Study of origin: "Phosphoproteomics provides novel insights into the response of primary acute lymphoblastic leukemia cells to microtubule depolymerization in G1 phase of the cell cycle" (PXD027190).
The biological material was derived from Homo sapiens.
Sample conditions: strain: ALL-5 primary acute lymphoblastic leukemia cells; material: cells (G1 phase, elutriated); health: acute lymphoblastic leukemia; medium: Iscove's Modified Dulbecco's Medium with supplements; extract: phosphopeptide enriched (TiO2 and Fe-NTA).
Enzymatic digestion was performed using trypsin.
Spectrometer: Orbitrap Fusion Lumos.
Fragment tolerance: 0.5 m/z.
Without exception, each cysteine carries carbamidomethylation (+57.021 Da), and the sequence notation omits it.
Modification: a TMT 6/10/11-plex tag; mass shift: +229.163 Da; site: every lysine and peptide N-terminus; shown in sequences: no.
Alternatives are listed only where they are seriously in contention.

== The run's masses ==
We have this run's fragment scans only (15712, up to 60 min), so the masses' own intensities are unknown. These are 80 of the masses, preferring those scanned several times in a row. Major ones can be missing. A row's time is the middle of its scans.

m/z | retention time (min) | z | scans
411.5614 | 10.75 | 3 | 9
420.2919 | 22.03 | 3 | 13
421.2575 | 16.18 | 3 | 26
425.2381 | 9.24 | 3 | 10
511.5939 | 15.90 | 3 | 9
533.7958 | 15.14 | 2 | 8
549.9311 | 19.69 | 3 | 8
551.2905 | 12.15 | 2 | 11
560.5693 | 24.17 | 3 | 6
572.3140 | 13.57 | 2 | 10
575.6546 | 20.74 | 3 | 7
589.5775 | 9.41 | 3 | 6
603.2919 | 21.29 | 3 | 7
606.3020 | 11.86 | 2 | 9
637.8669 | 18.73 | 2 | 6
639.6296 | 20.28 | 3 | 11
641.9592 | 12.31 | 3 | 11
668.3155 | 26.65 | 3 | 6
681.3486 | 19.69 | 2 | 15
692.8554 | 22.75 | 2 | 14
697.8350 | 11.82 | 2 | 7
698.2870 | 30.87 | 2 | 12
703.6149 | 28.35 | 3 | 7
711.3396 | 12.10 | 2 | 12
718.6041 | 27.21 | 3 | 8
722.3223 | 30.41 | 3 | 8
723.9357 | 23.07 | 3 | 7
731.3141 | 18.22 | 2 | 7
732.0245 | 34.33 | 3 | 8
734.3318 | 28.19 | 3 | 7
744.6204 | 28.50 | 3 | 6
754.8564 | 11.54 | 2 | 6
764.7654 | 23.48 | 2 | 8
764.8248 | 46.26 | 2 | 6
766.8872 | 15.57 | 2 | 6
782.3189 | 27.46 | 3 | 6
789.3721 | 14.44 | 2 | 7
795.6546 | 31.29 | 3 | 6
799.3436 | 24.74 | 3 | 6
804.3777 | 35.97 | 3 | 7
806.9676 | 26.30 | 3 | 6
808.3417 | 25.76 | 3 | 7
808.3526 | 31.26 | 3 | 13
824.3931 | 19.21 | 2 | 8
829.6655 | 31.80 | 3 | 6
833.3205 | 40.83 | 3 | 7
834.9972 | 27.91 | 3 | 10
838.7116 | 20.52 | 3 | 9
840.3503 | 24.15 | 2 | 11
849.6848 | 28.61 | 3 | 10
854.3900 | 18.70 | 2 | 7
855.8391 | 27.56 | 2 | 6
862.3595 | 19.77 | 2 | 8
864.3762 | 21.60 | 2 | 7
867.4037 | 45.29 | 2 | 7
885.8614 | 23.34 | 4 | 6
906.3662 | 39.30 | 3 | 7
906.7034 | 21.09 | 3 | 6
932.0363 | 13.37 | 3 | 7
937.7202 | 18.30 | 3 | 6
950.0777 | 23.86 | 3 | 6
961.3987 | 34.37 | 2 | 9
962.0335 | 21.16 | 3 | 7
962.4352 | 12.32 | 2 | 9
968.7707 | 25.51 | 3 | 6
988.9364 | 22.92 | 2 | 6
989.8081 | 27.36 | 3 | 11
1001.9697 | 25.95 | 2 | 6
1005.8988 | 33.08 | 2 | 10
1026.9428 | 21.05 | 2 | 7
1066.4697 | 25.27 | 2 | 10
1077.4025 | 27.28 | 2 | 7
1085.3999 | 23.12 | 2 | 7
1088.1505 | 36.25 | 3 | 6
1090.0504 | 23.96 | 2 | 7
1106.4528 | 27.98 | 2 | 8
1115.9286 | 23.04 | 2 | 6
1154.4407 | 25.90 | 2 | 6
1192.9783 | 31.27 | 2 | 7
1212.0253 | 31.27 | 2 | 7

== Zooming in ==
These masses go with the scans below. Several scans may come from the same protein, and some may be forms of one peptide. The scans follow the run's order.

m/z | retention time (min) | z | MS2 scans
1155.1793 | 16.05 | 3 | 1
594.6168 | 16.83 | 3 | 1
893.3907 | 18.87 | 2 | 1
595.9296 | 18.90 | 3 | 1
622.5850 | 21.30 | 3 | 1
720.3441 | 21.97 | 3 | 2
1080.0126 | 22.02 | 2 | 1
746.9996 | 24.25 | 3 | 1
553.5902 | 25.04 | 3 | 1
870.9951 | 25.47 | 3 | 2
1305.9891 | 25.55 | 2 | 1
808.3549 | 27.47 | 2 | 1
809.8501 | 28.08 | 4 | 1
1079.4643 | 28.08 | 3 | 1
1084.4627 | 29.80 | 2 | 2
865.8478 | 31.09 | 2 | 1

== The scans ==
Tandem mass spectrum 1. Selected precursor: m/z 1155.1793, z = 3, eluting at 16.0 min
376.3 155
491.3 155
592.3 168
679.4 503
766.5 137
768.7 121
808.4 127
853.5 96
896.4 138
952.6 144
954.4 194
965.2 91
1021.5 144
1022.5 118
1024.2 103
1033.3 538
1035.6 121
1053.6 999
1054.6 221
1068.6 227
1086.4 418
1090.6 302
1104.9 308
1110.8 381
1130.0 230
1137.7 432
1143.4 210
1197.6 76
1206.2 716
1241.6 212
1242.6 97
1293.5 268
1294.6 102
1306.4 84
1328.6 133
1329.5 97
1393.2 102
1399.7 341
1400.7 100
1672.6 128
Assignment: SSSTSSSTVTSSAGSEQQNQSSS[+79.9663]GSESTDK (45%); alternatively SSSTSSSTVTSSAGSEQQNQSS[+79.9663]SGSESTDK (30%); alternatively SSSTSSSTVTSSAGSEQQNQS[+79.9663]SSGSESTDK (20%)
Labelled peaks (best match):
376.3	y1
679.4	y4
808.4	y5
1293.5	y10
768.7	y12++
896.4	y14++
1033.3	y17++
1068.6	y18++
1206.2	y21++
1306.4	y23++
766.5	b6
853.5	b7
954.4	b8
1053.6	b9
1241.6	b11
1399.7	b13
965.2	b18++
1086.4	b20++
1021.5	y8-H3PO4
1035.6	b9-H2O
491.3	y2 or b3
592.3	y3 or b4
952.6	y7 or y15-NH3++
1328.6	b12 or b25++
1393.2	y25++ or b26++
1022.5	y8-H3PO4 isotope
1054.6	b9 isotope
1242.6	b11 isotope
1294.6	y10 isotope
1400.7	b13 isotope

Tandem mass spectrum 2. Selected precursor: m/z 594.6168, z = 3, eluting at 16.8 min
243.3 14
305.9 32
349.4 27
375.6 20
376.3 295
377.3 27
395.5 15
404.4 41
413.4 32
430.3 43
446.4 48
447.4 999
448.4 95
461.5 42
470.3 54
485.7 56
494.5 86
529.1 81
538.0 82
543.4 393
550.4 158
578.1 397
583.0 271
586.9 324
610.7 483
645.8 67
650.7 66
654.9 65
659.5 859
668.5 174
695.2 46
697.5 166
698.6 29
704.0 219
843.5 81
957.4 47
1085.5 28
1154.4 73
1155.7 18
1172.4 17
Assignment: SES[+79.9663]TENQSYAK (60%); alternatively SEST[+79.9663]ENQSYAK (25%); alternatively S[+79.9663]ESTENQSYAK (10%)
Labelled peaks (best match):
376.3	y1
447.4	y2
610.7	y3
305.9	y3++
697.5	y4
349.4	y4++
446.4	b2
843.5	b5
957.4	b6
1085.5	b7
543.4	b7++
586.9	b8++
668.5	b9++
704.0	b10++
404.4	y5-H2O++
461.5	y6-H2O++
494.5	b7-H3PO4++
538.0	b8-H3PO4++
578.1	b8-H2O++
659.5	b9-H2O++
654.9	b10-H3PO4++
377.3	y1 isotope
448.4	y2 isotope
698.6	y4 isotope

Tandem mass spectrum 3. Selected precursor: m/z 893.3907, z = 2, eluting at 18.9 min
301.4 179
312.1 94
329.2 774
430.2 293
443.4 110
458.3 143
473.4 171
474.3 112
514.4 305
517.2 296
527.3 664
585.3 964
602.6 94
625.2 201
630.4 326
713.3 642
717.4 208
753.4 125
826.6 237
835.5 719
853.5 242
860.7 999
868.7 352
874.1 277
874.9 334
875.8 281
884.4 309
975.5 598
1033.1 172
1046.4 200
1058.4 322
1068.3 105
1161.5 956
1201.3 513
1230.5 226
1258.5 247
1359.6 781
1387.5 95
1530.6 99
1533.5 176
Assignment: AESISEEADS[+79.9663]EPGR (99%)
Labelled peaks:
329.2	y3
458.3	y4
625.2	y5
301.4	b1
430.2	b2
517.2	b3
630.4	b4
717.4	b5
975.5	b7
1046.4	b8
1161.5	b9
312.1	y3-NH3
527.3	y5-H3PO4
713.3	y7-H3PO4
1058.4	y10-H3PO4
1258.5	y12-H3PO4
1387.5	y13-H3PO4
1230.5	b10-H3PO4
1359.6	b11-H3PO4
884.4	precursor-H2O++

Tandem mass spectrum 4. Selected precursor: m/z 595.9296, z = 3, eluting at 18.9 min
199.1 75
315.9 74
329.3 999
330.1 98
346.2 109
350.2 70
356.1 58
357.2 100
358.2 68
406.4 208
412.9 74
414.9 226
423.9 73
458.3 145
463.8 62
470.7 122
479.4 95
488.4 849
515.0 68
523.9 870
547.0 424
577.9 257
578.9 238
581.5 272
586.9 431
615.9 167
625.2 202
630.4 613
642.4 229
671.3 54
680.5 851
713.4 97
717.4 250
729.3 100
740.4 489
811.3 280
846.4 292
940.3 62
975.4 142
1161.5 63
Same neutral mass as scan 3, at another charge and at about the same time. Shared peaks include that scan's b4, b5, b7, b9, y3, y4 and y5.
Assignment: AESISEEADS[+79.9663]EPGR (99%)
Labelled peaks:
329.3	y3
458.3	y4
625.2	y5
740.4	y6
811.3	y7
406.4	y7++
940.3	y8
470.7	y8++
630.4	b4
717.4	b5
846.4	b6
423.9	b6++
975.4	b7
488.4	b7++
523.9	b8++
1161.5	b9
581.5	b9++
642.4	y6-H3PO4
713.4	y7-H3PO4
357.2	y7-H3PO4++
479.4	b7-H2O++
515.0	b8-H2O++
615.9	b10-H3PO4++
680.5	b11-H3PO4++
729.3	b11++ or b12-H3PO4++

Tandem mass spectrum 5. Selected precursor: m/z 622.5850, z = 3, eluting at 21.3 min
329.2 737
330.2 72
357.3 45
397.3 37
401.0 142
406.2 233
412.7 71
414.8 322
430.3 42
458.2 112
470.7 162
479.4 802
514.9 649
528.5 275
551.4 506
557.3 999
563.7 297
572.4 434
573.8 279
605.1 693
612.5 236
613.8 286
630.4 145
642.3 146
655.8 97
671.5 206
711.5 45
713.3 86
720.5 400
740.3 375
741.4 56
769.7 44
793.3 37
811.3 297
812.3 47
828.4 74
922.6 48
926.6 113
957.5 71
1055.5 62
Against scan 4, the neutral mass is about 79.97 Da heavier. Shared peaks include that scan's b4, y3, y4, y6, y7, y7++ and y8++. Shifted by that mass, divided by the ion's charge: scan 4's b7 to 1055.5, b7++ to 528.5, b8++ to 563.7.
Assignment: AESIS[+79.9663]EEADS[+79.9663]EPGR (80%); alternatively AES[+79.9663]ISEEADS[+79.9663]EPGR (20%)
Labelled peaks (best match):
329.2	y3
458.2	y4
740.3	y6
811.3	y7
406.2	y7++
470.7	y8++
430.3	b2
630.4	b4
1055.5	b7
528.5	b7++
563.7	b8++
642.3	y6-H3PO4
713.3	y7-H3PO4
793.3	y7-H2O
357.3	y7-H3PO4++
397.3	y7-H2O++
828.4	b6-H3PO4
957.5	b7-H3PO4
479.4	b7-H3PO4++
514.9	b8-H3PO4++
572.4	b9-H3PO4++
655.8	b10-H3PO4++
720.5	b11-H3PO4++
612.5	b9-H2O++ or b4-H2O
741.4	y6 isotope
812.3	y7 isotope

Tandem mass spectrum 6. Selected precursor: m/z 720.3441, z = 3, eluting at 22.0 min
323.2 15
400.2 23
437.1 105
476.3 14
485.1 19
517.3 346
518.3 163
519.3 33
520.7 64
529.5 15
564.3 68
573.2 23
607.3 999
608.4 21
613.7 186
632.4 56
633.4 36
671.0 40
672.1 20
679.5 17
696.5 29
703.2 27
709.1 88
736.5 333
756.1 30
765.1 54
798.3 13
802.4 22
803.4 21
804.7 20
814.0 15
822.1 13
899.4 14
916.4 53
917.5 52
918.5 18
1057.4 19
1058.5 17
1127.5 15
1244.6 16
Assignment: QSS[+79.9663]VSSTASVNLGDPGSTR (30%); alternatively QS[+79.9663]SVSSTASVNLGDPGSTR (30%); alternatively QSSVS[+79.9663]STASVNLGDPGSTR (20%); alternatively QSSVSS[+79.9663]TASVNLGDPGSTR (5%); alternatively another sequence or form (15%)
Labelled peaks (best match):
517.3	y5
632.4	y6
802.4	y8
916.4	y9
613.7	b10-H2O++ or b10-NH3++

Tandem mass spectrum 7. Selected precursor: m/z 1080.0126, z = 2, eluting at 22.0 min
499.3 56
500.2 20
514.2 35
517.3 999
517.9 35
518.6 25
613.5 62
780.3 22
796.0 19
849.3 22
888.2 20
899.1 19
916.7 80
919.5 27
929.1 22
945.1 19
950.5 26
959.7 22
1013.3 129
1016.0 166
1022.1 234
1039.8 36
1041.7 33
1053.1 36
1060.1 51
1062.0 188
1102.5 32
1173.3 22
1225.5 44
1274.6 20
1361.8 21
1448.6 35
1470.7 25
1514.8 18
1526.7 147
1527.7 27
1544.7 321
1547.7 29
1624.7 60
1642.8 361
Assignment: QSS[+79.9663]VSSTASVNLGDPGSTR (55%); alternatively QS[+79.9663]SVSSTASVNLGDPGSTR (45%)
Labelled peaks (best match):
517.3	y5
1102.5	y11
1274.6	y13
1361.8	y14
1448.6	y15
1547.7	y16
1470.7	b12
1642.8	b14
514.2	b3-H3PO4
613.5	b4-H3PO4
780.3	b5-H2O
888.2	b7-H3PO4
959.7	b8-H3PO4
1225.5	b10-H2O
1544.7	b14-H3PO4
1624.7	b14-H2O

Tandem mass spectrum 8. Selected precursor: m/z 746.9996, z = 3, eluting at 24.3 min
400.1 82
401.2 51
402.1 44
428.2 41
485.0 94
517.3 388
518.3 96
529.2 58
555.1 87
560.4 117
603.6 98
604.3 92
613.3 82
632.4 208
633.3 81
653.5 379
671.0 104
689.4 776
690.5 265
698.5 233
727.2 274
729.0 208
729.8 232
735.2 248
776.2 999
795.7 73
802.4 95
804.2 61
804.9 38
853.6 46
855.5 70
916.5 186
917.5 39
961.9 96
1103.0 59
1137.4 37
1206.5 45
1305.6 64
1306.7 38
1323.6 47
Assignment: QSS[+79.9663]VSS[+79.9663]TASVNLGDPGSTR (15%); alternatively QSS[+79.9663]VS[+79.9663]STASVNLGDPGSTR (10%); alternatively QSS[+79.9663]VSSTAS[+79.9663]VNLGDPGSTR (10%); alternatively QSSVS[+79.9663]STAS[+79.9663]VNLGDPGSTR (10%); alternatively another sequence or form (55%)
Labelled peaks (best match):
517.3	y5
632.4	y6
689.4	y7
802.4	y8
916.5	y9
1137.4	b8
1323.6	b10
776.2	b12++
804.2	b13++
428.2	b2-NH3
1206.5	b9-H2O
1305.6	b10-H2O
653.5	b10-H2O++
727.2	b12-H3PO4++
518.3	y5 isotope
633.3	y6 isotope
690.5	y7 isotope
917.5	y9 isotope
1306.7	b10-H2O isotope

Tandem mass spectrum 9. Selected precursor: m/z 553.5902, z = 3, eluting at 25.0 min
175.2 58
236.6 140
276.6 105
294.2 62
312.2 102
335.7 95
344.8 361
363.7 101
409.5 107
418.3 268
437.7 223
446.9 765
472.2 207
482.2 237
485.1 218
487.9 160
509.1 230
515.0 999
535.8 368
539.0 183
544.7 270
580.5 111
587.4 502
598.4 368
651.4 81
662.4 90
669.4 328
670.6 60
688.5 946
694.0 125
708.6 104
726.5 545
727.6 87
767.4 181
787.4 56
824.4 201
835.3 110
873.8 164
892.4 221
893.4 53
Assignment: VSS[+79.9663]LAGFTDCHR (55%); alternatively VS[+79.9663]SLAGFTDCHR (45%)
Labelled peaks (best match):
175.2	y1
312.2	y2
472.2	y3
236.6	y3++
587.4	y4
688.5	y5
344.8	y5++
835.3	y6
418.3	y6++
892.4	y7
446.9	y7++
482.2	y8++
539.0	y9++
767.4	b5
824.4	b6
598.4	b4-H3PO4
669.4	b5-H3PO4
726.5	b6-H3PO4
363.7	b6-H3PO4++
487.9	b8-H3PO4++
694.0	b11-H3PO4++
437.7	y7-H2O++ or b7-H3PO4++
670.6	b5-H3PO4 isotope
727.6	b6-H3PO4 isotope
893.4	y7 isotope

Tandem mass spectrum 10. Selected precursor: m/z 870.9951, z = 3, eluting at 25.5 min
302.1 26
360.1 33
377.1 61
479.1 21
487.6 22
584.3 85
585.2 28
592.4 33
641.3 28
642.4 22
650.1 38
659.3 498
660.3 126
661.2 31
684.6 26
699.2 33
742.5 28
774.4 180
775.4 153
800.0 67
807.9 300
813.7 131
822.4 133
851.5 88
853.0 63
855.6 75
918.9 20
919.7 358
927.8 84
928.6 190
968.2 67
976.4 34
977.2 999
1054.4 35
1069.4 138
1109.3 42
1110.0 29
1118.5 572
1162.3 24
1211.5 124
Assignment: RVS[+79.9663]ADSEEDS[+79.9663]DEQDPGQWDG (50%); alternatively RVSADS[+79.9663]EEDS[+79.9663]DEQDPGQWDG (45%)
Labelled peaks (best match):
377.1	y3
659.3	y6
774.4	y7
592.4	b8++
855.6	b12++
919.7	b13++
977.2	b14++
641.3	y6-H2O
479.1	b7-H3PO4++
684.6	b10-H3PO4++
927.8	b14-H3PO4++
976.4	b15-H3PO4++
1069.4	b17-H3PO4++
1162.3	b18-H3PO4++
660.3	y6 isotope

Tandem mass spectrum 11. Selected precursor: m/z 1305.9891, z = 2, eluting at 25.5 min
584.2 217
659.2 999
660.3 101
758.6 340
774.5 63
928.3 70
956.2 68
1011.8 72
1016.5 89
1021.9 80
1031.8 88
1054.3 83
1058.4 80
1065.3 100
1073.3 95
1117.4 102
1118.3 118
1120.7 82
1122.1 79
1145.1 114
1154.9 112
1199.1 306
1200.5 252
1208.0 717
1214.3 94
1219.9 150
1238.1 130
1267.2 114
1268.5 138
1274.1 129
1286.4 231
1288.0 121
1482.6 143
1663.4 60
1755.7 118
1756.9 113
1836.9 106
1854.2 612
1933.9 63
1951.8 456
Assignment: RVSADS[+79.9663]EEDS[+79.9663]DEQDPGQWDG (75%); alternatively RVS[+79.9663]ADSEEDS[+79.9663]DEQDPGQWDG (15%)
Labelled peaks (best match):
659.2	y6
774.5	y7
758.6	b5
1054.3	b7
1268.5	b19++
1755.7	y15-H3PO4
1200.5	b9-H3PO4
1482.6	b11-H3PO4
928.3	b14-H3PO4++
1951.8	b15-H3PO4
660.3	y6 isotope

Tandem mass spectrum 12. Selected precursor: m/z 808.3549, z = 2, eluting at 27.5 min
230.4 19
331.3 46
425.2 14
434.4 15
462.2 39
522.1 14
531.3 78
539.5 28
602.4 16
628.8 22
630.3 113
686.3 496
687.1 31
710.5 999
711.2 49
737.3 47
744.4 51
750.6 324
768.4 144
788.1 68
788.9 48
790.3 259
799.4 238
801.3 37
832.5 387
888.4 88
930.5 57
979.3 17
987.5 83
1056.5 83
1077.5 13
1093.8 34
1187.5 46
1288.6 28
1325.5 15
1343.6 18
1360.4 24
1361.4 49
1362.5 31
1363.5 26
Assignment: TMS[+79.9663]VSDFNYSR (98%)
Labelled peaks:
425.2	y3
539.5	y4
686.3	y5
801.3	y6
888.4	y7
987.5	y8
331.3	b1
462.2	b2
930.5	b6
1077.5	b7
1056.5	y9-H3PO4
1187.5	y10-H3PO4
531.3	b3-H3PO4
630.3	b4-H3PO4
710.5	b4-H2O
832.5	b6-H3PO4
1343.6	b10-H3PO4
799.4	precursor-H2O++

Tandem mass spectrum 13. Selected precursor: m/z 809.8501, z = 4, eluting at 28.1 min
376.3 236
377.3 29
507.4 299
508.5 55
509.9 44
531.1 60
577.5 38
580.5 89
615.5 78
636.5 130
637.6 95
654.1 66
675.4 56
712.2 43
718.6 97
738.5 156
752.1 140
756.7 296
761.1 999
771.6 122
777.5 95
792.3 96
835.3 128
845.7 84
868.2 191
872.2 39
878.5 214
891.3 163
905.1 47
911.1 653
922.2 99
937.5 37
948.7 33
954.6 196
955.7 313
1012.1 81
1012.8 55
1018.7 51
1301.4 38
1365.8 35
Assignment: HIVNHDDVFEESEELS[+79.9663]S[+79.9663]DEEMK (80%); alternatively another sequence or form (20%)
Labelled peaks:
376.3	y1
507.4	y2
636.5	y3
531.1	b7++
580.5	b8++
654.1	b9++
718.6	b10++
891.3	b13++
955.7	b14++
1012.1	b15++
1301.4	b19++
1365.8	b20++
911.1	b20+++
954.6	b21+++
615.5	y8-H3PO4++
792.3	b18-H3PO4+++
835.3	b19-H3PO4+++
878.5	b20-H3PO4+++
377.3	y1 isotope
508.5	y2 isotope

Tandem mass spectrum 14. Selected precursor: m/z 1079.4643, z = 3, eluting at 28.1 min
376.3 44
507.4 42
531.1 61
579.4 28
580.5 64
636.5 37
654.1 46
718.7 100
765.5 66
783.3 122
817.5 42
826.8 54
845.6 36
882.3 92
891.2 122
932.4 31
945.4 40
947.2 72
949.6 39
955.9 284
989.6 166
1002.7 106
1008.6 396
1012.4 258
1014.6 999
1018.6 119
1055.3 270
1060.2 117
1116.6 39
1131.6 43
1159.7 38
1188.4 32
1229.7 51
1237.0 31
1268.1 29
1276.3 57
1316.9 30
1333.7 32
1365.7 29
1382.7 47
Assignment: HIVNHDDVFEESEELS[+79.9663]S[+79.9663]DEEMK (75%); alternatively HIVNHDDVFEES[+79.9663]EELSS[+79.9663]DEEMK (15%); alternatively HIVNHDDVFEES[+79.9663]EELS[+79.9663]SDEEMK (10%)
Labelled peaks (best match):
376.3	y1
507.4	y2
636.5	y3
765.5	y4
579.4	b3
945.4	b6
531.1	b7++
1159.7	b8
580.5	b8++
654.1	b9++
718.7	b10++
783.3	b11++
891.2	b13++
955.9	b14++
1012.4	b15++
1365.7	b20++
949.6	y6-H3PO4
1116.6	y7-H3PO4
1229.7	y8-H3PO4
817.5	b12-H2O++
1316.9	b20-H3PO4++
1131.6	a8
882.3	b13-H2O++ or b13-NH3++

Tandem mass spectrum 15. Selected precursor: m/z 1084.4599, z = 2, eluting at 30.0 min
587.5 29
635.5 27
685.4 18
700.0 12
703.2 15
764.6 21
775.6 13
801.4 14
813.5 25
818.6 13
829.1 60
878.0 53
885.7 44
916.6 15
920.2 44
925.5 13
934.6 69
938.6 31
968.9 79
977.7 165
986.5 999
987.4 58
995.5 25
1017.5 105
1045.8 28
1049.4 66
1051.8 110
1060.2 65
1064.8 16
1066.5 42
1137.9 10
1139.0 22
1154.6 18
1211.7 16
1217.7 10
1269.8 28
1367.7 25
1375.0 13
Assignment: KSTYFS[+79.9663]DEEELS[+79.9663]D (90%); alternatively KS[+79.9663]TYFSDEEELS[+79.9663]D (5%)
Labelled peaks (best match):
587.5	b1
938.6	b4
1367.7	b7
703.2	y6-H3PO4
1154.6	b6-H3PO4
1269.8	b7-H3PO4
635.5	b7-H3PO4++
764.6	b9-H3PO4++
829.1	b10-H3PO4++
885.7	b11-H3PO4++

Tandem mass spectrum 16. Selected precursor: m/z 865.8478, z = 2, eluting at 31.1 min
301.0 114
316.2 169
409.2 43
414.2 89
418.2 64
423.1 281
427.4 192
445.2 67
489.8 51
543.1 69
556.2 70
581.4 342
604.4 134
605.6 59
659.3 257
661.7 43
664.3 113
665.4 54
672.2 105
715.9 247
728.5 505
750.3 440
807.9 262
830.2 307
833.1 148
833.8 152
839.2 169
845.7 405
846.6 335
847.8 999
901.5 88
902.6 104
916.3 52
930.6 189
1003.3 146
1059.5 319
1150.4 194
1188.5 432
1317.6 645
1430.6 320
Assignment: STYFSDEEELS[+79.9663]D (99%)
Labelled peaks:
301.0	y2
414.2	y3
543.1	y4
672.2	y5
916.3	y7
1003.3	y8
1150.4	y9
418.2	b2
581.4	b3
728.5	b4
930.6	b6
1059.5	b7
1188.5	b8
1317.6	b9
1430.6	b10
316.2	y3-H3PO4
445.2	y4-H3PO4

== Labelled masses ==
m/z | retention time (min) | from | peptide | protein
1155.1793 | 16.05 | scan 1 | SSSTSSSTVTSSAGSEQQNQSSS[+79.9663]GSESTDK (site uncertain) | RYBP
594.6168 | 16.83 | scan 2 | SES[+79.9663]TENQSYAK (site uncertain) | ERBIN
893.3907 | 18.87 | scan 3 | AESISEEADS[+79.9663]EPGR | BRWD1
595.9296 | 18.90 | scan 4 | AESISEEADS[+79.9663]EPGR | BRWD1
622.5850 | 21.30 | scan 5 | AESIS[+79.9663]EEADS[+79.9663]EPGR (site uncertain) | BRWD1
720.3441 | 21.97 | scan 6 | QSS[+79.9663]VSSTASVNLGDPGSTR (site uncertain) | ERBIN
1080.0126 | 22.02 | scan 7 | QSS[+79.9663]VSSTASVNLGDPGSTR (site uncertain) | ERBIN
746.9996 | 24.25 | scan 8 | QSS[+79.9663]VSS[+79.9663]TASVNLGDPGSTR (only a guess) | ERBIN, if the peptide is right
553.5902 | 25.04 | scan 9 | VSS[+79.9663]LAGFTDCHR (site uncertain) | TRPM7
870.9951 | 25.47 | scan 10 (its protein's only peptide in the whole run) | RVS[+79.9663]ADSEEDS[+79.9663]DEQDPGQWDG (site uncertain) | WHAMM (rests on one peptide)
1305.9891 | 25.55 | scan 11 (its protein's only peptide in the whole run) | RVSADS[+79.9663]EEDS[+79.9663]DEQDPGQWDG (site uncertain) | WHAMM (rests on one peptide)
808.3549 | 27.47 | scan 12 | TMS[+79.9663]VSDFNYSR | ERBIN
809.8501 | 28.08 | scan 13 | HIVNHDDVFEESEELS[+79.9663]S[+79.9663]DEEMK (uncertain) | ERBIN, if the peptide is right
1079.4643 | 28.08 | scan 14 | HIVNHDDVFEESEELS[+79.9663]S[+79.9663]DEEMK (site uncertain) | ERBIN
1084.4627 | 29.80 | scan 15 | KSTYFS[+79.9663]DEEELS[+79.9663]D (site uncertain) | ZCRB1
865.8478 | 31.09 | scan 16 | STYFSDEEELS[+79.9663]D | ZCRB1

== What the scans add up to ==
- Scans 2, 6, 7, 12 and 14: 4 peptides of Erbin (ERBIN, Q96RT1). These scans cover residues 587-608, 1013-1023, 1077-1095 and 1156-1166 of its 1412 residues. Scans 8 and 13 may belong here too.
- Scans 15 and 16: 2 peptides of Zinc finger CCHC-type and RNA-binding motif-containing protein 1 (ZCRB1, Q8TBF4). These scans cover residues 205-217 of its 217 residues.